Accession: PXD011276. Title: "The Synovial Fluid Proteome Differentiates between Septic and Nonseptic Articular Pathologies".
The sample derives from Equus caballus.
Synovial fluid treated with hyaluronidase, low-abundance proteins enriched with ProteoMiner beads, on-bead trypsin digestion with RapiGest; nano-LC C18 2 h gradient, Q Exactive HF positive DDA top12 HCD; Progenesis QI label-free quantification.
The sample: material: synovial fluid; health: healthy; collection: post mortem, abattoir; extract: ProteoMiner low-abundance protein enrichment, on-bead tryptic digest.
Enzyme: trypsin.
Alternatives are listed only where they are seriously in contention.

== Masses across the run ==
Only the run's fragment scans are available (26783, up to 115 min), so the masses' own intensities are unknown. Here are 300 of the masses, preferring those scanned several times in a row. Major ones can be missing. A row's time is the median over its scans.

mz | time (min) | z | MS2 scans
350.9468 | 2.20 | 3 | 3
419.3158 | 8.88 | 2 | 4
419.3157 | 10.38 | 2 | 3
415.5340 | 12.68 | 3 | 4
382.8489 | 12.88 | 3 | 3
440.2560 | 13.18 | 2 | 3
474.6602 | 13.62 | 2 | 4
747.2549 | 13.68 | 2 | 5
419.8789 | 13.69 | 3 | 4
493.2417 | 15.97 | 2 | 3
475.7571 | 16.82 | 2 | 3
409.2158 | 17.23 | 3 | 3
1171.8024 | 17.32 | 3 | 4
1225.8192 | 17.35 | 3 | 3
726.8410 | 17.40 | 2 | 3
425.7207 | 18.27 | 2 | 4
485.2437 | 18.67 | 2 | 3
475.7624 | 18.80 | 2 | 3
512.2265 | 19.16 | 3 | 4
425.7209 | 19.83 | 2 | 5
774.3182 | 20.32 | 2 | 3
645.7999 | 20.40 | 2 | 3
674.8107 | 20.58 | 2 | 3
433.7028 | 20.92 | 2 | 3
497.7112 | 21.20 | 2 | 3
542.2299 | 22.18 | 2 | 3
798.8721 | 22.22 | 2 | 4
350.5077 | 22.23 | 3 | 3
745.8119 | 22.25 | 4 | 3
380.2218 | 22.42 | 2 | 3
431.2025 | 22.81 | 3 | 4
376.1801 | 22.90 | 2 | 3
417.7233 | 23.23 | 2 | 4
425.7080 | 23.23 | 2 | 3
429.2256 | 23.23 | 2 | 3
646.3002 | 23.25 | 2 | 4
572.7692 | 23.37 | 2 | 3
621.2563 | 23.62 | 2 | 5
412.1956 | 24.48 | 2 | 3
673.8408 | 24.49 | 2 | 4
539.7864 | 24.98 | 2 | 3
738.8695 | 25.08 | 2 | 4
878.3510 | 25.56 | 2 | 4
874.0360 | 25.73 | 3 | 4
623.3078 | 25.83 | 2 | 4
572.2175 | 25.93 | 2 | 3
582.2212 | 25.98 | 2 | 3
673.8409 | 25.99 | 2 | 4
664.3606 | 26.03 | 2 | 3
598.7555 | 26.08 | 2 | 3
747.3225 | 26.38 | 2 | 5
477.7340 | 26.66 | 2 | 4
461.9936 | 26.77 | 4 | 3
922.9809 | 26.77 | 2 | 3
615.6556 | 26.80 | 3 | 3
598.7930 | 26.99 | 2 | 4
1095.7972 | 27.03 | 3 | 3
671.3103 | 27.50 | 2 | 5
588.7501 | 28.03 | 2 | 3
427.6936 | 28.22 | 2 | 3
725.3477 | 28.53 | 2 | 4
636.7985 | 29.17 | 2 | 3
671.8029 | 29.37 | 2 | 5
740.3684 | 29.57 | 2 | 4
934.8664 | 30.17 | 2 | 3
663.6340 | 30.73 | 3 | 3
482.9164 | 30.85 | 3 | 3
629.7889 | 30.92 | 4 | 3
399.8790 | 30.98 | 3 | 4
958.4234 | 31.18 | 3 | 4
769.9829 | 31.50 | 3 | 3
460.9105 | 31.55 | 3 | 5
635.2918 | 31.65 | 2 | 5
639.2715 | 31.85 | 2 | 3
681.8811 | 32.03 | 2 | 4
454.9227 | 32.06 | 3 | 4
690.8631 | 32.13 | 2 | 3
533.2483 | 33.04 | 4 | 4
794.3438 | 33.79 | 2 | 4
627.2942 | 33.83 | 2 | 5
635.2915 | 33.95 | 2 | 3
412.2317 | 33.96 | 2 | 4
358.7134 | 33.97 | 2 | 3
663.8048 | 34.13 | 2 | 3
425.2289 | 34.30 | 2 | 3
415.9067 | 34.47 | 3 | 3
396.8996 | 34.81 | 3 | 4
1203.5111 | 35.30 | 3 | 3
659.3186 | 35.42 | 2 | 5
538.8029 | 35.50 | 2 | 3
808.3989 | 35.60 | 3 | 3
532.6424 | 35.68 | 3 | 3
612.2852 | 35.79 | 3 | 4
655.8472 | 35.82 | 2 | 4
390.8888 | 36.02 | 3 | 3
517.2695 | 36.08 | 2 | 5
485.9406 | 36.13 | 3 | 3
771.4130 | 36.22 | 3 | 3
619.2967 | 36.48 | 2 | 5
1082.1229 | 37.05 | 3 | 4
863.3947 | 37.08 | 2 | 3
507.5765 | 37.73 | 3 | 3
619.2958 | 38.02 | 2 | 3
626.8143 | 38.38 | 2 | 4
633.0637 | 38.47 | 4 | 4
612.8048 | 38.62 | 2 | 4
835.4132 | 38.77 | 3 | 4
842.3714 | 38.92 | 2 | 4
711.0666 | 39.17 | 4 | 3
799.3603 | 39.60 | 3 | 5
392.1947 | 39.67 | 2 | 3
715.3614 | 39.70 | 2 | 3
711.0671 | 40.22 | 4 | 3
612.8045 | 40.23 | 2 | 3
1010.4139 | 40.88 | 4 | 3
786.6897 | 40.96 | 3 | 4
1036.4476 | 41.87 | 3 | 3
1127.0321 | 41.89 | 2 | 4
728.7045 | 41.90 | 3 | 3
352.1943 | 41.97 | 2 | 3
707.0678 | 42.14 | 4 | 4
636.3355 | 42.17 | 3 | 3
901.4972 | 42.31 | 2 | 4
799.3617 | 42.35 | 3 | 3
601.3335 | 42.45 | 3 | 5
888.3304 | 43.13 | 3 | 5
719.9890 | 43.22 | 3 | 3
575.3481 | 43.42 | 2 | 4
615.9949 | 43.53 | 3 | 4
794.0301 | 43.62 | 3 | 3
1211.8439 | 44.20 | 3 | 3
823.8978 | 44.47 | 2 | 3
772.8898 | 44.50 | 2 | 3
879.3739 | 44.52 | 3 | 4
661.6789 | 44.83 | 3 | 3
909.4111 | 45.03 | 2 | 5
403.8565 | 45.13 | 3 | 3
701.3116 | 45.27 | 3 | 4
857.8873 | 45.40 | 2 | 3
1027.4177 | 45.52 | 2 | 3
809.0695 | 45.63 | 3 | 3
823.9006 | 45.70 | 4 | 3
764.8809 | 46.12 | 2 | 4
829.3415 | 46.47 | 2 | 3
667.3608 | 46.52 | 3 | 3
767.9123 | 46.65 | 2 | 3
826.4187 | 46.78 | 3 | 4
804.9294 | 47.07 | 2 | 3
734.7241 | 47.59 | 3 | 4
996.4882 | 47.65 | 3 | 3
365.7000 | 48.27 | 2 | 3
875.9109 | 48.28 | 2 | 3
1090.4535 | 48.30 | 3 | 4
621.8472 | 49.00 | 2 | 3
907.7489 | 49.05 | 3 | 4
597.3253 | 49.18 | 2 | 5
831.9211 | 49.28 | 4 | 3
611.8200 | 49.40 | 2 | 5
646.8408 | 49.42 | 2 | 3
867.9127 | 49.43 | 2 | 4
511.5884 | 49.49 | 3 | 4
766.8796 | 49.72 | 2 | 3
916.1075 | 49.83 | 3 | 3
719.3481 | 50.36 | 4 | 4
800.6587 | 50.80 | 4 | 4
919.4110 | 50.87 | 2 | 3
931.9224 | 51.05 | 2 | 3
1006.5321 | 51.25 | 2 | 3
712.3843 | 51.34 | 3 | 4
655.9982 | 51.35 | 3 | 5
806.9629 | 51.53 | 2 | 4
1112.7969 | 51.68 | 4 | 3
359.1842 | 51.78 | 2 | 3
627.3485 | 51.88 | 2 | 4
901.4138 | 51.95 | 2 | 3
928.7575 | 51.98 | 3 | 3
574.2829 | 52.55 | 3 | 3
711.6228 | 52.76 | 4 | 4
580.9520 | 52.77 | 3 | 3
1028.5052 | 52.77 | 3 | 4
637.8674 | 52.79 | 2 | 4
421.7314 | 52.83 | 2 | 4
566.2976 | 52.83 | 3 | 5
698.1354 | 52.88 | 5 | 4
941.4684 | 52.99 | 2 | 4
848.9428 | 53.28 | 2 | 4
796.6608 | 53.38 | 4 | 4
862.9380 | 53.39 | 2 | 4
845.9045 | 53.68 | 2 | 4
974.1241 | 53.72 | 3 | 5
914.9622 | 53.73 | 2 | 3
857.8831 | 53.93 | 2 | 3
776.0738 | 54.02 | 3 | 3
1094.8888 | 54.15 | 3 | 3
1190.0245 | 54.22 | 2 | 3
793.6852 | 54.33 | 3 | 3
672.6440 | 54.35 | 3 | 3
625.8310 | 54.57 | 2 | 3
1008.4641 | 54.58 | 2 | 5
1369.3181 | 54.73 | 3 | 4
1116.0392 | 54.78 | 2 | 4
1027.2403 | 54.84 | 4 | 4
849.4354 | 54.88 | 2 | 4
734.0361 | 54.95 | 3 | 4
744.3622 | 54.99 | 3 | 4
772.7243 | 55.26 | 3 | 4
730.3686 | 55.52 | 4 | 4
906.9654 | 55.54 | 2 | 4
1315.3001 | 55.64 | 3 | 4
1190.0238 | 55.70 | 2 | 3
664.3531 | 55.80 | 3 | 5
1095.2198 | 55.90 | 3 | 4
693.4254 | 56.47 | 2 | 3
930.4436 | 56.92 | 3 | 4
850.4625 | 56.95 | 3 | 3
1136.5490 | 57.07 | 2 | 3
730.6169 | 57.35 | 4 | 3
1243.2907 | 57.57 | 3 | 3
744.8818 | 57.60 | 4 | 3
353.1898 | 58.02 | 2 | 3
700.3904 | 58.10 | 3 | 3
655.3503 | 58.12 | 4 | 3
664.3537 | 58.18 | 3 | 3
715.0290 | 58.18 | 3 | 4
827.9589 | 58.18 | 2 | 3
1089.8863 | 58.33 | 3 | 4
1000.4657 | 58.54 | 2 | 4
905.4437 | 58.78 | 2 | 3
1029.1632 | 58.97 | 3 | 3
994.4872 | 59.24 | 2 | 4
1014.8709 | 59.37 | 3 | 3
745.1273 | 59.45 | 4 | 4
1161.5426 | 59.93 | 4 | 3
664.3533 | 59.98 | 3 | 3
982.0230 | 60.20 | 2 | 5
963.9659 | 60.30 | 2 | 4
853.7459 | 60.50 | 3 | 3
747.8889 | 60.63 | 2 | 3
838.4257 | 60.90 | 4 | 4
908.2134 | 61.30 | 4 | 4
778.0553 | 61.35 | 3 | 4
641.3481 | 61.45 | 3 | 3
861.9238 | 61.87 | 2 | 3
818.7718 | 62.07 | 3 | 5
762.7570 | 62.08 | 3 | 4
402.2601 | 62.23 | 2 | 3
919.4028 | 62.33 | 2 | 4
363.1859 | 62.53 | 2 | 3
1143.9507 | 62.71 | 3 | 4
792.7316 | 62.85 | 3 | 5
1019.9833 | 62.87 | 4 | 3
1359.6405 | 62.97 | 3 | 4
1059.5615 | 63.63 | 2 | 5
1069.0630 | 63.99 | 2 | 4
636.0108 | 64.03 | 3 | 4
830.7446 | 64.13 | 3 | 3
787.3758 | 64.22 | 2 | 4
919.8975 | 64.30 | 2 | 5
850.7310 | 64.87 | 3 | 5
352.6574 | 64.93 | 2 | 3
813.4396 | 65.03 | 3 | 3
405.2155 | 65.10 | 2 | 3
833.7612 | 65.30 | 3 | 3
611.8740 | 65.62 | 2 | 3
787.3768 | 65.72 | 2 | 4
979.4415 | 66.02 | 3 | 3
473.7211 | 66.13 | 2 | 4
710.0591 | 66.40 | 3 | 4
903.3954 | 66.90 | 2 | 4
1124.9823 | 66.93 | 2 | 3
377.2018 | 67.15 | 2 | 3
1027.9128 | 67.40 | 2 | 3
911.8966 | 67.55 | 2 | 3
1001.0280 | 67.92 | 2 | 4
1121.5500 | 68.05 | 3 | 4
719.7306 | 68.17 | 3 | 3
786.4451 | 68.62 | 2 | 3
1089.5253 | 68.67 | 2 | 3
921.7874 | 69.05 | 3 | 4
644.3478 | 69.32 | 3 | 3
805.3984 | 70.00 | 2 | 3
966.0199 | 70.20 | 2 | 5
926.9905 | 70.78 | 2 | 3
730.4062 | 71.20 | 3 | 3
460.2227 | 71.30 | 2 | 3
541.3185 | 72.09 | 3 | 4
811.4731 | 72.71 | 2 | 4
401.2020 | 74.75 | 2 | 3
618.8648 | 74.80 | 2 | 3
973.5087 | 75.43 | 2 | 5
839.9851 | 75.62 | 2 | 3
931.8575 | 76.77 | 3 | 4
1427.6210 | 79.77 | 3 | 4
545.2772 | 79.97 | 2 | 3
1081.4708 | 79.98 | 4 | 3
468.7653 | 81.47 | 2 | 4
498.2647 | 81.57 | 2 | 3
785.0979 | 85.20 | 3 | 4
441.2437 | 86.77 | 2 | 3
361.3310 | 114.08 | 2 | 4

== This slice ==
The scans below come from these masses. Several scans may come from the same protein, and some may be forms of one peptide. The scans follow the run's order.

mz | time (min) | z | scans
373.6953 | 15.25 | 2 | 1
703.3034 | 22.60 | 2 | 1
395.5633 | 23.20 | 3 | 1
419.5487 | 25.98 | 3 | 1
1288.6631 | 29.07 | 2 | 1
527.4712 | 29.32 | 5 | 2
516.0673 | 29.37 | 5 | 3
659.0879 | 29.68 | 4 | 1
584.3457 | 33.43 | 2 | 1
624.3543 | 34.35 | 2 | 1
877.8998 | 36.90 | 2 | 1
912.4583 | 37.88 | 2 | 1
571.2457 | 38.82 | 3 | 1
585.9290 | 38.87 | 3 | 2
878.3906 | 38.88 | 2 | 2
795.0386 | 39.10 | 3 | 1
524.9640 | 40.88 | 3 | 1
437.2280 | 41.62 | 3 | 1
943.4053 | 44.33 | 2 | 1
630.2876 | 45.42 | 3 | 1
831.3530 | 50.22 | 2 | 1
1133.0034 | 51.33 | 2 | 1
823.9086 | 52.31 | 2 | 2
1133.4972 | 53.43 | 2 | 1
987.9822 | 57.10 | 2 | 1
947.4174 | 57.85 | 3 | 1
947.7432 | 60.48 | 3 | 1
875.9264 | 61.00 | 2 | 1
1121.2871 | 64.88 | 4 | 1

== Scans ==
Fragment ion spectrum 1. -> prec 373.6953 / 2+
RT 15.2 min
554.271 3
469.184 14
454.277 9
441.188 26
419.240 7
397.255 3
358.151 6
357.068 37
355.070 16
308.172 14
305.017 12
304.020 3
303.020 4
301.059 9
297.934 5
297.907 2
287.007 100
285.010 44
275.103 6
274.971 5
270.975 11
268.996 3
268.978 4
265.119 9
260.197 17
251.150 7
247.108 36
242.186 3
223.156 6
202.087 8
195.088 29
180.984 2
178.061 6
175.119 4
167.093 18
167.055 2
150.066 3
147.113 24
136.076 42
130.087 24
Best match: not identified

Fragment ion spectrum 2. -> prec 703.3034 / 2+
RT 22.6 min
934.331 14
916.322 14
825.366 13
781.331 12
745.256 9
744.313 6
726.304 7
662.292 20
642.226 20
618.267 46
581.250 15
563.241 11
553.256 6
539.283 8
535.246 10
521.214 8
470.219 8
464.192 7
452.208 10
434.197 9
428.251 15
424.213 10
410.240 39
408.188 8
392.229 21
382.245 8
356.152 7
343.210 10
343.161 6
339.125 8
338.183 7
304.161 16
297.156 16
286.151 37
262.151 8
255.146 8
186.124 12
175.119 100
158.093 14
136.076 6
Best match: EGKLEYPTC[Carbamidomethyl]ER plus an aluminium ion in place of three protons (+23.958 Da), site not determined
ID confidence: 90%
Source protein: Complement factor H (CFH, F7E3H8)
Assignments: 136.076: immonium Y; 158.093: y1-NH3+; 175.119: y1+; 186.124: internal GK; 286.151: y2-H2O+; 304.161: y2+; 339.125: b3+; 424.213: a4+; 428.251: internal GKLE; 434.197: b4-H2O+; 452.208: b4+; 464.192: y3+; 553.256: a5+; 563.241: b5-H2O+; 581.250: b5+; 662.292: y5+; 726.304: b6-H2O+; 744.313: b6+

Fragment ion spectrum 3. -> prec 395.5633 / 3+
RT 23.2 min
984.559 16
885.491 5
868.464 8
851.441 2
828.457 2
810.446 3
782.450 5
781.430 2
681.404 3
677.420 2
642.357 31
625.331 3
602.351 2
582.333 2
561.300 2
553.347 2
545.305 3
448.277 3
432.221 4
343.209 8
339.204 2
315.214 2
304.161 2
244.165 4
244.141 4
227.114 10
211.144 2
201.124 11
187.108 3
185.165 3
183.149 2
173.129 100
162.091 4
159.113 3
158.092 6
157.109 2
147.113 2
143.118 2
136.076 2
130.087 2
Best match: SLVSRPLQER
ID confidence: 99%
Source protein: Apolipoprotein E (APOE, F6VBP9)
Assignments: 157.109: y1-H2O+; 158.092: y1-NH3+; 159.113: internal VS-CO; 173.129: a2+; 183.149: internal PL-CO; 187.108: internal VS; 201.124: b2+; 211.144: internal PL; 244.141: internal SR; 304.161: y2+; 339.204: internal PLQ; 343.209: internal VSR; 432.221: y3+; 545.305: y4+; 625.331: y5-NH3+; 642.357: y5+; 781.430: y6-NH3+; 868.464: y7-NH3+; 885.491: y7+; 984.559: y8+

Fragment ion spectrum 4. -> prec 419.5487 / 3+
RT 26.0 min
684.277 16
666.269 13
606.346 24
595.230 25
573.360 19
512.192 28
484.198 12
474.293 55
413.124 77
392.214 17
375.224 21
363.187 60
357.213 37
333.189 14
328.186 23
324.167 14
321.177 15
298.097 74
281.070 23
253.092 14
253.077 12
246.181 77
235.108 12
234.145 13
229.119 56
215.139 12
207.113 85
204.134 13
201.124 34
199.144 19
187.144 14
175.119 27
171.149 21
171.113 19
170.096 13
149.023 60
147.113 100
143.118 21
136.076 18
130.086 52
Best match: C[Carbamidomethyl]HDVTAVVEVK
ID confidence: 99%
Source protein: Secreted frizzled-related protein 3 (FRZB, F6WNV3)
Assignments: 130.086: y1-NH3+; 143.118: internal AV-CO; 147.113: y1+; 171.113: internal AV; 171.149: internal VV-CO; 199.144: internal VV; 201.124: internal VT; 229.119: internal VE; 246.181: y2+; 253.092: internal HD; 298.097: b2+; 328.186: internal VVE; 357.213: y3-H2O+; 375.224: y3+; 413.124: b3+; 474.293: y4+; 484.198: a4+; 512.192: b4+; 573.360: y5+; 595.230: b5-H2O+; 666.269: b6-H2O+; 684.277: b6+

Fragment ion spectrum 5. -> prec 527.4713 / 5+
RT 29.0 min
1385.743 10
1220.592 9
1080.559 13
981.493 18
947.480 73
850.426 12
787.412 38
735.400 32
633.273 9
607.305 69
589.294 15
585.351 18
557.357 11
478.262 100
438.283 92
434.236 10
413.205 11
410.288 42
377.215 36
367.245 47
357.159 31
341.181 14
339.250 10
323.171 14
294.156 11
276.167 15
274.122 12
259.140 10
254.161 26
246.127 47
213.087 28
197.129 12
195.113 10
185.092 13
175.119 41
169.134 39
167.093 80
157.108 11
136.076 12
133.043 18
Best match: RPIAFSDH[Carbamidomethyl]VHPVC[Carbamidomethyl]LPDKETTTR
ID confidence: 75%
Could also be: something unlisted [25%]
Source protein: Prothrombin (F2, F7BFJ1), if the peptide is right
Assignments: 133.043: immonium C(cam); 157.108: y1-H2O+; 169.134: internal PV-CO; 175.119: y1+; 185.092: internal PD-CO; 197.129: internal PV; 213.087: internal PD; 246.127: internal C[Carbamidomethyl]L-CO; 254.161: b2+; 259.140: y2-NH3+; 274.122: internal C[Carbamidomethyl]L; 276.167: y2+; 294.156: internal H[Carbamidomethyl]V; 339.250: a3+; 341.181: internal PDK; 357.159: internal PVC[Carbamidomethyl]; 367.245: b3+; 377.215: y3+; 410.288: a4+; 438.283: b4+; 478.262: y4+; 557.357: a5+; 585.351: b5+; 589.294: y5-H2O+; 607.305: y5+; 735.400: y6+; 787.412: b7+; 850.426: y7+; 947.480: y8+; 981.493: b8+; 1080.559: b9+; 1220.592: y10+

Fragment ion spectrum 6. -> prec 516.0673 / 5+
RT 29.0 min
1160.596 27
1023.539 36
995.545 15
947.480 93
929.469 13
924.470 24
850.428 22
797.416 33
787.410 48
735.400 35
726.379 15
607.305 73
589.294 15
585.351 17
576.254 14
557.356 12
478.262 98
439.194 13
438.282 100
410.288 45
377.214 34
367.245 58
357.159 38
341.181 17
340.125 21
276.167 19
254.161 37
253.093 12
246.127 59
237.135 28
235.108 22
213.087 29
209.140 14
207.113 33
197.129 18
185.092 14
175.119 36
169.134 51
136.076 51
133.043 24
Best match: RPIAFSDHVHPVC[Carbamidomethyl]LPDKETTTR
ID confidence: 99%
Source protein: Prothrombin (F2, F7BFJ1)
Assignments: 133.043: immonium C(cam); 169.134: internal PV-CO; 175.119: y1+; 185.092: internal PD-CO; 197.129: internal PV; 207.113: internal FS-CO; 213.087: internal PD; 235.108: internal FS; 237.135: b2-NH3+; 253.093: internal DH; 254.161: b2+; 276.167: y2+; 340.125: internal SDH; 341.181: internal PDK; 357.159: internal PVC[Carbamidomethyl]; 367.245: b3+; 377.214: y3+; 410.288: a4+; 438.282: b4+; 439.194: internal SDHV; 478.262: y4+; 557.356: a5+; 585.351: b5+; 589.294: y5-H2O+; 607.305: y5+; 735.400: y6+; 787.410: b7+; 850.428: y7+; 924.470: b8+; 929.469: y8-H2O+; 947.480: y8+; 995.545: a9+; 1023.539: b9+; 1160.596: b10+

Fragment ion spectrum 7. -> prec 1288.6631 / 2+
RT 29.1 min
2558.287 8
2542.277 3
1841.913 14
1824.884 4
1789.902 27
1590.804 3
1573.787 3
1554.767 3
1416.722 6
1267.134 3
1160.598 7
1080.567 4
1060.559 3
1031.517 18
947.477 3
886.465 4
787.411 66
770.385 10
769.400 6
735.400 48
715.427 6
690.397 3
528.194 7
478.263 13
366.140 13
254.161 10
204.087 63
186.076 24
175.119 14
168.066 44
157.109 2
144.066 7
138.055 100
Same neutral mass as scan 6, at another charge and at about the same time. Shared peaks include scan 6's b2+, b7+, b10+, y1+, y4+, y6+ and y8+.
Best match: RPIAFSDHVHPVC[Carbamidomethyl]LPDKETTTR
ID confidence: 90%
Source protein: Prothrombin (F2, F7BFJ1)
Assignments: 157.109: y1-H2O+; 175.119: y1+; 254.161: b2+; 478.263: y4+; 735.400: y6+; 769.400: b7-H2O+; 770.385: b7-NH3+; 787.411: b7+; 947.477: y8+; 1060.559: y9+; 1160.598: b10+; 1416.722: y12+; 1789.902: y15+; 1824.884: b16-NH3+; 1841.913: b16+

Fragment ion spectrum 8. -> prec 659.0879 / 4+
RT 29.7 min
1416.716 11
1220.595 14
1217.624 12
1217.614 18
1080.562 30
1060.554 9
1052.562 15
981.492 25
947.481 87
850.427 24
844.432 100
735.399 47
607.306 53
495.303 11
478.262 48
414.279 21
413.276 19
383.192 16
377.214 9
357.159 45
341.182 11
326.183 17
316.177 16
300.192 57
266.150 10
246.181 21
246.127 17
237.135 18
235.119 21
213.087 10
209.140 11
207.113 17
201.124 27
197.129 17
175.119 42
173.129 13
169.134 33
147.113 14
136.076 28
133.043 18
Against scan 7, the neutral mass is about 57.01 Da heavier. The peaks in common include that scan's y1+, y4+, y6+, y8+, y9+ and y12+. Shifted by that mass: scan 7's b7+ to 844.432, b10+ to 1217.614.
Best match: [Carbamidomethyl]-RPIAFSDHVHPVC[Carbamidomethyl]LPDKETTTR
ID confidence: 70%
Could also be: something unlisted [30%]
Source protein: Prothrombin (F2, F7BFJ1), if the peptide is right
Assignments: 133.043: immonium C(cam); 169.134: internal PV-CO; 175.119: y1+; 197.129: internal PV; 209.140: internal HV-CO; 213.087: internal PD; 235.119: internal HP; 237.135: internal HV; 341.182: internal PDK; 357.159: internal PVC[Carbamidomethyl]; 377.214: y3+; 478.262: y4+; 495.303: b4+; 607.306: y5+; 735.399: y6+; 844.432: b7+; 850.427: y7+; 947.481: y8+; 981.492: b8+; 1052.562: a9+; 1060.554: y9+; 1080.562: b9+; 1217.614: b10+; 1220.595: y10+; 1416.716: y12+

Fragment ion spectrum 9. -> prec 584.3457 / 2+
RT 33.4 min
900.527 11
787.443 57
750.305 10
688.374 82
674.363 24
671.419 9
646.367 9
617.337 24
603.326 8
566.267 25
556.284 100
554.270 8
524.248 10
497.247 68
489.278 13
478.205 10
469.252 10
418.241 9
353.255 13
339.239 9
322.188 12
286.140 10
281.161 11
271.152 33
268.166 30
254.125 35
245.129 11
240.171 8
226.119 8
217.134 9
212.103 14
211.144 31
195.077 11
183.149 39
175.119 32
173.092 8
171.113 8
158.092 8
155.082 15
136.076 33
Best match: LGPLVAQAATAR
ID confidence: 99%
Source protein: Apolipoprotein E (APOE, F6VBP9)
Assignments: 158.092: y1-NH3+; 171.113: b2+; 175.119: y1+; 240.171: a3+; 268.166: b3+; 418.241: y4+; 489.278: y5+; 617.337: y6+; 688.374: y7+; 787.443: y8+; 900.527: y9+

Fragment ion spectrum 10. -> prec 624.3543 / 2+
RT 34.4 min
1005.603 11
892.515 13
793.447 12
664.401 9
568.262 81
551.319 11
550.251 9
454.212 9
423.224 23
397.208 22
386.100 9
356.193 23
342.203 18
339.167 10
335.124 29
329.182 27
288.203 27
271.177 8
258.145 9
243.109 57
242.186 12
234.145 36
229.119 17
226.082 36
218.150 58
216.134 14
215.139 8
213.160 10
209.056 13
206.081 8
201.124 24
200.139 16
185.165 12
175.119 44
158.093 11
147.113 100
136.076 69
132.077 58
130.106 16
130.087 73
Best match: NQLVELKFEK
ID confidence: 99%
Source protein: Procollagen C-endopeptidase enhancer 2 (PCOLCE2, A0A5F5PKQ8)
Assignments: 130.087: y1-NH3+; 147.113: y1+; 226.082: b2-NH3+; 243.109: b2+; 258.145: y2-H2O+; 339.167: b3-NH3+; 342.203: internal LVE; 356.193: b3+; 423.224: y3+; 551.319: y4+; 664.401: y5+; 793.447: y6+; 892.515: y7+; 1005.603: y8+

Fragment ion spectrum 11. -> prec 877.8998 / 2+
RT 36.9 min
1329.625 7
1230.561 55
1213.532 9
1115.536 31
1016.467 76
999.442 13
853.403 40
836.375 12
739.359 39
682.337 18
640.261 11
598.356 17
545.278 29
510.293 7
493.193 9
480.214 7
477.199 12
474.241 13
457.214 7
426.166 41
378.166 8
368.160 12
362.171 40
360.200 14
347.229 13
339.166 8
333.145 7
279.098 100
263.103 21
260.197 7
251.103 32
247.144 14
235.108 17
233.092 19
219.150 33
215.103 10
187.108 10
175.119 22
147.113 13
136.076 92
Best match: YDFVDVYNGHANGQR
ID confidence: 99%
Source protein: Procollagen C-endopeptidase enhancer 2 (PCOLCE2, A0A5F5PKQ8)
Assignments: 136.076: immonium Y; 175.119: y1+; 187.108: internal VD-CO; 215.103: internal VD; 219.150: internal FV-CO; 235.108: internal DF-CO; 247.144: internal FV; 251.103: a2+; 263.103: internal DF; 279.098: b2+; 360.200: y3+; 362.171: internal DFV; 378.166: internal DVY; 426.166: b3+; 457.214: y4-NH3+; 474.241: y4+; 477.199: internal DFVD; 545.278: y5+; 640.261: b5+; 682.337: y6+; 739.359: y7+; 836.375: y8-NH3+; 853.403: y8+; 999.442: y9-NH3+; 1016.467: y9+; 1115.536: y10+; 1213.532: y11-NH3+; 1230.561: y11+; 1329.625: y12+

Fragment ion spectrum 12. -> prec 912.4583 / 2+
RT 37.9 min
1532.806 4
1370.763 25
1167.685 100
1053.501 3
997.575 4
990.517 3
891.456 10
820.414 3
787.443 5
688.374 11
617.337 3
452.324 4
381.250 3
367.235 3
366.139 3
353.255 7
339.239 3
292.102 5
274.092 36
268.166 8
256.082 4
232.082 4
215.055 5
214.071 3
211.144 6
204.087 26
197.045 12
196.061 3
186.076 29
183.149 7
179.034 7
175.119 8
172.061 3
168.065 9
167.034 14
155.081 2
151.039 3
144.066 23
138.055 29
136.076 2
Best match: LGPLVAQAAT[Glycan:O-HexNAc1Hex1NeuAc1]AR
ID confidence: 90%
Source protein: Apolipoprotein E (APOE, F6VBP9)
Assignments: 138.055: oxonium HexNAc fragment; 144.066: oxonium HexNAc fragment; 155.081: internal GP; 168.065: oxonium HexNAc-2H2O; 175.119: y1+; 183.149: internal PL-CO; 186.076: oxonium HexNAc-H2O; 204.087: oxonium HexNAc; 211.144: internal PL; 268.166: b3+; 274.092: oxonium NeuAc-H2O; 292.102: oxonium NeuAc; 353.255: a4+; 366.139: oxonium HexHexNAc; 367.235: internal GPLV; 381.250: b4+; 617.337: y6+; 688.374: y7+; 787.443: y8+; 997.575: y10+; 1167.685: Y0+; 1370.763: Y1+

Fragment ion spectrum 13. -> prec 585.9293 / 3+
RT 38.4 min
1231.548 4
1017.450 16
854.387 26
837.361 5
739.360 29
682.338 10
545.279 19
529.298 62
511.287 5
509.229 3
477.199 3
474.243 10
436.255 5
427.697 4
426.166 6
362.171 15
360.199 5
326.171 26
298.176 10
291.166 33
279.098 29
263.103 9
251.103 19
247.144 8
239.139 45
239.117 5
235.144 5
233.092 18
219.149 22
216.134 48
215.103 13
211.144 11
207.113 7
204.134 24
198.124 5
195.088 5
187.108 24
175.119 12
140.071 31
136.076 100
Against scan 11, the neutral mass is about 0.98 Da heavier. Shared peaks include that scan's b2+, b3+, y1+, y3+, y4+, y5+, y6+ and y7+. Moved by the same mass: scan 11's y8+ to 854.387, y9+ to 1017.450, y11+ to 1231.548.
Best match: YDFVDVYN[Deamidated]GHANGQR
ID confidence: 99%
Source protein: Procollagen C-endopeptidase enhancer 2 (PCOLCE2, A0A5F5PKQ8)
Assignments: 136.076: immonium Y; 175.119: y1+; 187.108: internal VD-CO; 195.088: internal GH; 215.103: internal VD; 219.149: internal FV-CO; 247.144: internal FV; 251.103: a2+; 263.103: internal DF; 279.098: b2+; 360.199: y3+; 362.171: internal DFV; 426.166: b3+; 427.697: y8++; 474.243: y4+; 477.199: internal DFVD; 509.229: y9++; 545.279: y5+; 682.338: y6+; 739.360: y7+; 837.361: y8-NH3+; 854.387: y8+; 1017.450: y9+; 1231.548: y11+

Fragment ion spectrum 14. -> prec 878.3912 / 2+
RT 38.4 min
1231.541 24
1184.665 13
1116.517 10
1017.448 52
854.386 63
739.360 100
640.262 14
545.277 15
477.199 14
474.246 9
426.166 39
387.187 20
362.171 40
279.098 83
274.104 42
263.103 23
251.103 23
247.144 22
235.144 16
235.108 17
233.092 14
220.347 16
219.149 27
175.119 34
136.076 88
The same neutral mass as scan 13, in a different charge state and at about the same time. The peaks in common include scan 13's b3+, y1+, y4+, y5+, y7+, y8+, y9+ and y11+.
Best match: YDFVDVYN[Deamidated]GHANGQR
ID confidence: 99%
Source protein: Procollagen C-endopeptidase enhancer 2 (PCOLCE2, A0A5F5PKQ8)
Assignments: 136.076: immonium Y; 175.119: y1+; 219.149: internal FV-CO; 235.108: internal DF-CO; 247.144: internal FV; 251.103: a2+; 263.103: internal DF; 279.098: b2+; 362.171: internal DFV; 426.166: b3+; 474.246: y4+; 477.199: internal DFVD; 545.277: y5+; 640.262: b5+; 739.360: y7+; 854.386: y8+; 1017.448: y9+; 1116.517: y10+; 1231.541: y11+

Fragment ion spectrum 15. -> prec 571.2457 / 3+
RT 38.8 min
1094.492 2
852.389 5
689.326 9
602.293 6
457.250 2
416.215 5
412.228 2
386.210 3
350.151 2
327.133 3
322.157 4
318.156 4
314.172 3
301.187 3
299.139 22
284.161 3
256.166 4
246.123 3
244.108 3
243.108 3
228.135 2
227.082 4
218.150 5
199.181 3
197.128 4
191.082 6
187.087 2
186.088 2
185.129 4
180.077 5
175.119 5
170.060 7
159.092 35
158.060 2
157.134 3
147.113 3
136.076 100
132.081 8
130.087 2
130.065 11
Best match: no reliable match

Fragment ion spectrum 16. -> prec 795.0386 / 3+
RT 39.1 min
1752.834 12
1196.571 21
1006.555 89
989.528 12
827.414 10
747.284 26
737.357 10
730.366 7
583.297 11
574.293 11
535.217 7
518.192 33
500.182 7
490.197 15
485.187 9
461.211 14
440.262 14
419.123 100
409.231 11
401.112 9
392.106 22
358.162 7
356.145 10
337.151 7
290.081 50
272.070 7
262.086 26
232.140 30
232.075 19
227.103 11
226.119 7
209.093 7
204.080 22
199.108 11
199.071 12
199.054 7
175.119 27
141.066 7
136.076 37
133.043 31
Best match: C[Carbamidomethyl]EEVIPEEEFDPQNARPAPR
ID confidence: 90%
Source protein: Latent-transforming growth factor beta-binding protein 2 (LTBP2, A0A3Q2GXC3)
Assignments: 133.043: a1+; 175.119: y1+; 199.108: internal PE-CO; 209.093: internal PE-H2O; 226.119: internal PQ; 227.103: internal PE; 262.086: a2+; 272.070: b2-H2O+; 290.081: b2+; 356.145: internal PEE; 358.162: internal EEV; 401.112: b3-H2O+; 419.123: b3+; 440.262: y4+; 485.187: internal PEEE; 490.197: a4+; 500.182: b4-H2O+; 518.192: b4+; 747.284: internal PEEEFD; 989.528: y9-NH3+; 1006.555: y9+; 1752.834: y15+

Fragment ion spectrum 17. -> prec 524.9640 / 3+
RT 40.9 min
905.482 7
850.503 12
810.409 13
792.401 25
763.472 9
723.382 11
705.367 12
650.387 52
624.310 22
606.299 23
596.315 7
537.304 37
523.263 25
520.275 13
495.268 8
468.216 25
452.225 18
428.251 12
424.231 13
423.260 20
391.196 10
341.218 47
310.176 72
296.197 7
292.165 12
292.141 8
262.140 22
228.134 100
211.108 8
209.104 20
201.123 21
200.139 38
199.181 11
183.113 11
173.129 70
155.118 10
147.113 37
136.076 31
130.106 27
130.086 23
Best match: GGSLHATVSIINIYK
ID confidence: 99%
Source protein: Procollagen C-endopeptidase enhancer 2 (PCOLCE2, A0A5F5PKQ8)
Assignments: 130.086: y1-NH3+; 136.076: immonium Y; 147.113: y1+; 173.129: internal SL-CO; 183.113: internal SL-H2O; 200.139: internal IN-CO; 201.123: internal SL; 209.104: internal HA; 228.134: internal IN; 292.165: y2-H2O+; 310.176: y2+; 341.218: internal IIN; 391.196: internal NIY; 423.260: y3+; 424.231: a5+; 428.251: internal SIIN; 452.225: b5+; 495.268: a6+; 520.275: y4-NH3+; 523.263: b6+; 537.304: y4+; 596.315: a7+; 606.299: b7-H2O+; 624.310: b7+; 650.387: y5+; 705.367: b8-H2O+; 723.382: b8+; 763.472: y6+; 792.401: b9-H2O+; 810.409: b9+; 850.503: y7+; 905.482: b10-H2O+

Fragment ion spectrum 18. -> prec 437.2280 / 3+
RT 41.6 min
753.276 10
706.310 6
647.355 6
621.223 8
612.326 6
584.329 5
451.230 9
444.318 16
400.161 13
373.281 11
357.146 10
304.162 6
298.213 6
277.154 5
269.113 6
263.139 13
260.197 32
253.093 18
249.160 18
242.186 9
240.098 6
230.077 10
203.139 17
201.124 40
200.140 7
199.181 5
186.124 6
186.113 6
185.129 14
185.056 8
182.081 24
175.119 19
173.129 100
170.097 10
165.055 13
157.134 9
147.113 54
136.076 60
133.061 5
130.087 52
Best match: DNLDRDIALLK with an aluminium ion in place of three protons (+23.958 Da) (unlocalised)
ID confidence: 90%
Source protein: Prothrombin (F2, F7BFJ1)
Assignments: 130.087: y1-NH3+; 147.113: y1+; 230.077: b2+; 242.186: y2-H2O+; 260.197: y2+; 298.213: internal IAL; 373.281: y3+; 444.318: y4+; 753.276: b6+

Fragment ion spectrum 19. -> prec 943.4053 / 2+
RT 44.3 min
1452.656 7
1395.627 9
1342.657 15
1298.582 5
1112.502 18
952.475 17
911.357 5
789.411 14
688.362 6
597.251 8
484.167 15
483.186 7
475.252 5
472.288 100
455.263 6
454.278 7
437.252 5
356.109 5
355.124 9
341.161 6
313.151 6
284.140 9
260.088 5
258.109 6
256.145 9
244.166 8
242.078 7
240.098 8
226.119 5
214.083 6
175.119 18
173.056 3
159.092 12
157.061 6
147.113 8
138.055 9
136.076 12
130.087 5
Best match: DGSSSGPWC[Carbamidomethyl]YTTDPTVR
ID confidence: 99%
Source protein: Prothrombin (F2, F7BFJ1)
Assignments: 136.076: immonium Y; 159.092: immonium W; 173.056: b2+; 175.119: y1+; 242.078: b3-H2O+; 256.145: internal PW-CO; 260.088: b3+; 284.140: internal PW; 341.161: internal GPW; 454.278: y4-H2O+; 455.263: y4-NH3+; 472.288: y4+; 688.362: y6+; 789.411: y7+; 952.475: y8+; 1112.502: y9+; 1298.582: y10+; 1395.627: y11+; 1452.656: y12+

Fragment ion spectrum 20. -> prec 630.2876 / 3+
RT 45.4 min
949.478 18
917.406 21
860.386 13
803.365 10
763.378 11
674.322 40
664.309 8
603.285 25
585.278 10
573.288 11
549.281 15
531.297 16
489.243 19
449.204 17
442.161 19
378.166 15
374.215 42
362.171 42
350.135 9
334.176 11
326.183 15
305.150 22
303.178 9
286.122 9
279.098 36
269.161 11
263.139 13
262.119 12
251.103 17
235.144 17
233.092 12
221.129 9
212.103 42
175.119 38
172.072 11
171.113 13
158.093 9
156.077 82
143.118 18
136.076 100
Best match: YDYVAVFNGGEANDAQR
ID confidence: 99%
Source protein: Procollagen C-endopeptidase enhancer 2 (PCOLCE2, A0A5F5PKQ8)
Assignments: 136.076: immonium Y; 143.118: internal VA-CO; 158.093: y1-NH3+; 171.113: internal VA; 172.072: internal NG; 175.119: y1+; 235.144: internal YV-CO; 251.103: a2+; 262.119: internal FN; 263.139: internal YV; 279.098: b2+; 303.178: y2+; 334.176: internal YVA; 374.215: y3+; 378.166: internal DYV; 442.161: b3+; 449.204: internal DYVA; 489.243: y4+; 585.278: y5-H2O+; 603.285: y5+; 674.322: y6+; 803.365: y7+; 860.386: y8+; 917.406: y9+

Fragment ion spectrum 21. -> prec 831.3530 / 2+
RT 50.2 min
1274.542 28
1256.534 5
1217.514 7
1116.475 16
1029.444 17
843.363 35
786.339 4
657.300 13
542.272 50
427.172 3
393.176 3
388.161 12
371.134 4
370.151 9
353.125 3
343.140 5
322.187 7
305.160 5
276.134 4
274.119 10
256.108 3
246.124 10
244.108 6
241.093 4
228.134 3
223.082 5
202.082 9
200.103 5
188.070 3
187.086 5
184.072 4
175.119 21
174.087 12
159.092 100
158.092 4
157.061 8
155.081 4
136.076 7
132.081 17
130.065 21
Best match: NSWGTSWGEDGYFR
ID confidence: 99%
Source protein: Dipeptidyl peptidase 1 (CTSC, A0A3Q2LHV6)
Assignments: 136.076: immonium Y; 158.092: y1-NH3+; 159.092: immonium W; 174.087: a2+; 175.119: y1+; 184.072: b2-H2O+; 202.082: b2+; 244.108: internal WG; 246.124: internal SW-CO; 256.108: internal SW-H2O; 274.119: internal SW; 305.160: y2-NH3+; 322.187: y2+; 370.151: b3-H2O+; 371.134: b3-NH3+; 388.161: b3+; 427.172: b4-H2O+; 542.272: y4+; 657.300: y5+; 786.339: y6+; 843.363: y7+; 1029.444: y8+; 1116.475: y9+; 1217.514: y10+; 1256.534: y11-H2O+; 1274.542: y11+

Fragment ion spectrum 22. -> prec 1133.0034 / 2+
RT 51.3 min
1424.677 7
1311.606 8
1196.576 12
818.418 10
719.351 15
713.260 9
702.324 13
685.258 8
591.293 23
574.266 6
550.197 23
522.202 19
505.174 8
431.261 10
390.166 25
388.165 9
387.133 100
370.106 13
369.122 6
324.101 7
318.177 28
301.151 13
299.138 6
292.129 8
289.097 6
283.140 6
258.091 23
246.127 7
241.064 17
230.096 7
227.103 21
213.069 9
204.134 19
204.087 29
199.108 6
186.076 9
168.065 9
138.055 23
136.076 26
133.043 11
Best match: C[Carbamidomethyl]PEYYQLDGSSFVQC[Carbamidomethyl]INGK
ID confidence: 99%
Source protein: Complement factor H (CFH, F7E3H8)
Assignments: 133.043: a1+; 136.076: immonium Y; 199.108: internal PE-CO; 204.134: y2+; 227.103: internal PE; 230.096: a2+; 258.091: b2+; 289.097: internal QC[Carbamidomethyl]; 292.129: internal YQ; 301.151: y3-NH3+; 318.177: y3+; 369.122: b3-H2O+; 387.133: b3+; 388.165: internal VQC[Carbamidomethyl]; 390.166: internal PEY; 431.261: y4+; 522.202: a4+; 550.197: b4+; 574.266: y5-NH3+; 591.293: y5+; 702.324: y6-NH3+; 713.260: b5+; 719.351: y6+; 818.418: y7+; 1196.576: y11+; 1311.606: y12+; 1424.677: y13+

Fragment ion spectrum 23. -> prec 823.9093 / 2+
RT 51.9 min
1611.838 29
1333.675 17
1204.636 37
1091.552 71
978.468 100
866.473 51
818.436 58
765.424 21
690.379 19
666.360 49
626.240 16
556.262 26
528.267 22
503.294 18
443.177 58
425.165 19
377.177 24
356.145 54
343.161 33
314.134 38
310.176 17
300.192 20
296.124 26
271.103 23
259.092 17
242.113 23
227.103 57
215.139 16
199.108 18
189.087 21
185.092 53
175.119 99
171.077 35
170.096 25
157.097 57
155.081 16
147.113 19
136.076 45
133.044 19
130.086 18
Best match: SPQ[Deamidated]ELLC[Carbamidomethyl]GASLISDR
ID confidence: 99%
Source protein: Prothrombin (F2, F7BFJ1)
Assignments: 133.044: immonium C(cam); 157.097: a2+; 175.119: y1+; 185.092: b2+; 199.108: internal PQ[Deamidated]-CO; 227.103: internal PQ[Deamidated]; 259.092: internal Q[Deamidated]E; 296.124: b3-H2O+; 314.134: b3+; 356.145: internal PQ[Deamidated]E; 377.177: y3+; 425.165: b4-H2O+; 443.177: b4+; 528.267: a5+; 556.262: b5+; 690.379: y6+; 818.436: y8+; 978.468: y9+; 1091.552: y10+; 1204.636: y11+; 1333.675: y12+

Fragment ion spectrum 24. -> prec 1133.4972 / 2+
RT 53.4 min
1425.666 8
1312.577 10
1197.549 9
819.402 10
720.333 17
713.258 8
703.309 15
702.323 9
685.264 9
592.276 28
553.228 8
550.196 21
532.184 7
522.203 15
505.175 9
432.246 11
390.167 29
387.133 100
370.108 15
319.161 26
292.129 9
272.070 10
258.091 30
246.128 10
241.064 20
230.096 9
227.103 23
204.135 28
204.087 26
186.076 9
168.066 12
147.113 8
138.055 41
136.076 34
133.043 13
Against scan 22, the neutral mass is about 0.99 Da heavier. The peaks in common include that scan's b2+, b3+, b4+, b5+ and y2+. Shifted by that mass: scan 22's y3+ to 319.161, y4+ to 432.246, y5+ to 592.276, y6+ to 720.333, y7+ to 819.402.
Best match: C[Carbamidomethyl]PEYYQLDGSSFVQC[Carbamidomethyl]IN[Deamidated]GK
ID confidence: 99%
Source protein: Complement factor H (CFH, F7E3H8)
Assignments: 133.043: a1+; 136.076: immonium Y; 147.113: y1+; 204.135: y2+; 227.103: internal PE; 230.096: a2+; 258.091: b2+; 292.129: internal YQ; 319.161: y3+; 387.133: b3+; 390.167: internal PEY; 432.246: y4+; 522.203: a4+; 532.184: b4-H2O+; 550.196: b4+; 553.228: internal PEYY; 592.276: y5+; 685.264: a5+; 703.309: y6-NH3+; 713.258: b5+; 720.333: y6+; 819.402: y7+; 1197.549: y11+; 1312.577: y12+; 1425.666: y13+

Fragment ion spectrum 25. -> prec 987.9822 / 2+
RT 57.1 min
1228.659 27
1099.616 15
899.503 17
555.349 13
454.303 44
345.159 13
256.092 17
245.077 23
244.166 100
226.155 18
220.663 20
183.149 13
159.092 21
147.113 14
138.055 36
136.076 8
Best match: GTDEC[Carbamidomethyl]AIESIAMAATPIPK
ID confidence: 90%
Source protein: Dipeptidyl peptidase 1 (CTSC, A0A3Q2LHV6)
Assignments: 147.113: y1+; 226.155: y2-H2O+; 244.166: y2+; 245.077: internal DE; 256.092: b3-H2O+; 345.159: internal C[Carbamidomethyl]AI; 454.303: y4+; 555.349: y5+; 899.503: y9+; 1099.616: y11+; 1228.659: y12+

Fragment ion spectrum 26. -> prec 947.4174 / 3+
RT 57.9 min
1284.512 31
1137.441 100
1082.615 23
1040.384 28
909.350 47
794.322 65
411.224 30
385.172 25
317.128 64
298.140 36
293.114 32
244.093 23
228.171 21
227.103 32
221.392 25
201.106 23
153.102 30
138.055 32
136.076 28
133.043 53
Best match: GVC[Carbamidomethyl]ISPEAIVTADGADFPMDSSNGNC[Carbamidomethyl]R
ID confidence: 60%
Could also be: something unlisted [40%]
Source protein: Secreted frizzled-related protein 3 (FRZB, F6WNV3), if the peptide is right
Assignments: 133.043: immonium C(cam); 227.103: internal PE; 244.093: internal ADG; 298.140: internal PEA; 317.128: b3+; 385.172: internal SPEA; 411.224: internal PEAI; 794.322: y7+; 909.350: y8+; 1040.384: y9+; 1137.441: y10+; 1284.512: y11+

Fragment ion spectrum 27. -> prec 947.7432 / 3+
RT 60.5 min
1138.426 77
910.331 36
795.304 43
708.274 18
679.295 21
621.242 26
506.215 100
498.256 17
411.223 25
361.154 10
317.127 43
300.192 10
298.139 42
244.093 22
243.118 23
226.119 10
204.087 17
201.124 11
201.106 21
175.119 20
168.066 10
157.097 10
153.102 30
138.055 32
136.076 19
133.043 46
Best match: GVC[Carbamidomethyl]ISPEAIVTADGADFPMDSSN[Deamidated]GNC[Carbamidomethyl]R
ID confidence: 90%
Source protein: Secreted frizzled-related protein 3 (FRZB, F6WNV3)
Assignments: 133.043: immonium C(cam); 157.097: b2+; 175.119: y1+; 201.124: internal IS; 244.093: internal ADG; 298.139: internal PEA; 317.127: b3+; 361.154: internal C[Carbamidomethyl]IS; 411.223: internal PEAI; 506.215: y4+; 621.242: y5+; 708.274: y6+; 795.304: y7+; 910.331: y8+; 1138.426: y10+

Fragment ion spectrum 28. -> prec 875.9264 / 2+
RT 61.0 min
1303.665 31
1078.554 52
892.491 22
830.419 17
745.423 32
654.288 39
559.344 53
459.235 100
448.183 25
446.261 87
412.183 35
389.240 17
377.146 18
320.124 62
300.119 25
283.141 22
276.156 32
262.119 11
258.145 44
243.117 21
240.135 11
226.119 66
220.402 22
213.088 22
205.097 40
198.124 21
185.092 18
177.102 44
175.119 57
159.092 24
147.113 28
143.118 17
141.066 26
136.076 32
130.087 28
Best match: AGFGDPQGEFWLGLEK
ID confidence: 99%
Source protein: Angiopoietin like 4 (ANGPTL4, A0A3Q2KIT2)
Assignments: 130.087: y1-NH3+; 147.113: y1+; 159.092: immonium W; 258.145: y2-H2O+; 262.119: internal GFG; 276.156: y2+; 283.141: internal PQG; 320.124: internal FGD; 377.146: internal GFGD; 389.240: y3+; 412.183: internal PQGE; 446.261: y4+; 448.183: b5+; 559.344: y5+; 745.423: y6+; 892.491: y7+; 1078.554: y9+; 1303.665: y11+

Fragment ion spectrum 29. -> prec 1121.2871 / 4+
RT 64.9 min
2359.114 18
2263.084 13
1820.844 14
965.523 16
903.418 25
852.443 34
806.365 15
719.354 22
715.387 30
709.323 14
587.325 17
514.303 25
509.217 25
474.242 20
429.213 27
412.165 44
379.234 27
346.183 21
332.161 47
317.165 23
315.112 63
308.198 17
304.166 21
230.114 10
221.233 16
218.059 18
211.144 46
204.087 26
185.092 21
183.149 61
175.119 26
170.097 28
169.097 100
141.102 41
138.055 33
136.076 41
Best match: C[Carbamidomethyl]GPPPPIDNGDITTFPLPAYPPGSTVEYQC[Carbamidomethyl]QFLHQLQGNR
ID confidence: 90%
Source protein: Complement factor H (CFH, F7E3H8)
Assignments: 136.076: immonium Y; 175.119: y1+; 218.059: b2+; 308.198: internal PPI; 315.112: b3+; 332.161: internal PAY; 346.183: y3+; 379.234: internal PLPA; 412.165: b4+; 429.213: internal PAYP; 474.242: y4+; 509.217: b5+; 587.325: y5+; 715.387: y6+; 719.354: b7+; 852.443: y7+; 965.523: y8+; 1820.844: y14+; 2359.114: y20+

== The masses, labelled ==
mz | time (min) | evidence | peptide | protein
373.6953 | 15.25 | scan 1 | no label | -
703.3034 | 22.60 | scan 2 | EGKLEYPTC[Carbamidomethyl]ER plus an aluminium ion in place of three protons (+23.958 Da), site not determined | CFH
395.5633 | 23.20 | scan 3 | SLVSRPLQER | APOE
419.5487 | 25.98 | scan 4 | C[Carbamidomethyl]HDVTAVVEVK | FRZB
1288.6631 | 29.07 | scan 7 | RPIAFSDHVHPVC[Carbamidomethyl]LPDKETTTR | Prothrombin (F7BFJ1)
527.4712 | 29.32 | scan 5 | RPIAFSDH[Carbamidomethyl]VHPVC[Carbamidomethyl]LPDKETTTR (uncertain) | Prothrombin (F7BFJ1), if the peptide is right
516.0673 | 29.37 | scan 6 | RPIAFSDHVHPVC[Carbamidomethyl]LPDKETTTR | Prothrombin (F7BFJ1)
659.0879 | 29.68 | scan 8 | [Carbamidomethyl]-RPIAFSDHVHPVC[Carbamidomethyl]LPDKETTTR (uncertain) | Prothrombin (F7BFJ1), if the peptide is right
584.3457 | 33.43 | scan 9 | LGPLVAQAATAR | APOE
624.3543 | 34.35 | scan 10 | NQLVELKFEK | PCOLCE2
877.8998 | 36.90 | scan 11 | YDFVDVYNGHANGQR | PCOLCE2
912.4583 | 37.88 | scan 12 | LGPLVAQAAT[Glycan:O-HexNAc1Hex1NeuAc1]AR | APOE
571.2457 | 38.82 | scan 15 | no label | -
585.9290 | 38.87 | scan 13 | YDFVDVYN[Deamidated]GHANGQR | PCOLCE2
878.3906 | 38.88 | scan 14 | YDFVDVYN[Deamidated]GHANGQR | PCOLCE2
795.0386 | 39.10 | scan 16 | C[Carbamidomethyl]EEVIPEEEFDPQNARPAPR | LTBP2
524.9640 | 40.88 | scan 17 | GGSLHATVSIINIYK | PCOLCE2
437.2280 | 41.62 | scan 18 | DNLDRDIALLK, carrying an aluminium ion in place of three protons (+23.958 Da) at an undetermined site | Prothrombin (F7BFJ1)
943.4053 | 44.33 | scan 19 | DGSSSGPWC[Carbamidomethyl]YTTDPTVR | Prothrombin (F7BFJ1)
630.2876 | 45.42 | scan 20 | YDYVAVFNGGEANDAQR | PCOLCE2
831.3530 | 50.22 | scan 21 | NSWGTSWGEDGYFR | CTSC
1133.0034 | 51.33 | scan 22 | C[Carbamidomethyl]PEYYQLDGSSFVQC[Carbamidomethyl]INGK | CFH
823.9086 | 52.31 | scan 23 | SPQ[Deamidated]ELLC[Carbamidomethyl]GASLISDR | Prothrombin (F7BFJ1)
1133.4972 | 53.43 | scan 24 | C[Carbamidomethyl]PEYYQLDGSSFVQC[Carbamidomethyl]IN[Deamidated]GK | CFH
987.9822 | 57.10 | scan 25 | GTDEC[Carbamidomethyl]AIESIAMAATPIPK | CTSC
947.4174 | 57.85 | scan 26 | GVC[Carbamidomethyl]ISPEAIVTADGADFPMDSSNGNC[Carbamidomethyl]R (uncertain) | FRZB, if the peptide is right
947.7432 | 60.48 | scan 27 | GVC[Carbamidomethyl]ISPEAIVTADGADFPMDSSN[Deamidated]GNC[Carbamidomethyl]R | FRZB
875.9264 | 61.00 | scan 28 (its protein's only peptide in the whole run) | AGFGDPQGEFWLGLEK | ANGPTL4 (rests on one peptide)
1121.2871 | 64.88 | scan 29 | C[Carbamidomethyl]GPPPPIDNGDITTFPLPAYPPGSTVEYQC[Carbamidomethyl]QFLHQLQGNR | CFH

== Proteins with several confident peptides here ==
- Scans 2, 22, 24 and 29: 3 peptides of Complement factor H (CFH, F7E3H8). These scans cover residues 1032-1050, 1064-1103 and 1175-1185 of its 1192 residues.
- Scans 3, 9 and 12: 2 peptides of Apolipoprotein E (APOE, F6VBP9). These scans cover residues 196-217 of its 303 residues.
- Scans 4 and 27: 2 peptides of Secreted frizzled-related protein 3 (FRZB, F6WNV3). These scans cover residues 145-171 and 210-220 of its 325 residues. Scan 26 may belong here too.
- Scans 6, 7, 18, 19 and 23: 4 peptides of Prothrombin (F2, F7BFJ1). These scans cover residues 162-178, 385-399, 457-467 and 470-491 of its 622 residues. Scans 5 and 8 may belong here too.
- Scans 10, 11, 13, 14, 17 and 20: 4 peptides of Procollagen C-endopeptidase enhancer 2 (PCOLCE2, A0A5F5PKQ8). These scans cover residues 87-101, 189-198, 209-225 and 300-314 of its 386 residues.
- Scans 21 and 25: 2 peptides of Dipeptidyl peptidase 1 (CTSC, A0A3Q2LHV6). These scans cover residues 527-540 and 544-562 of its 563 residues.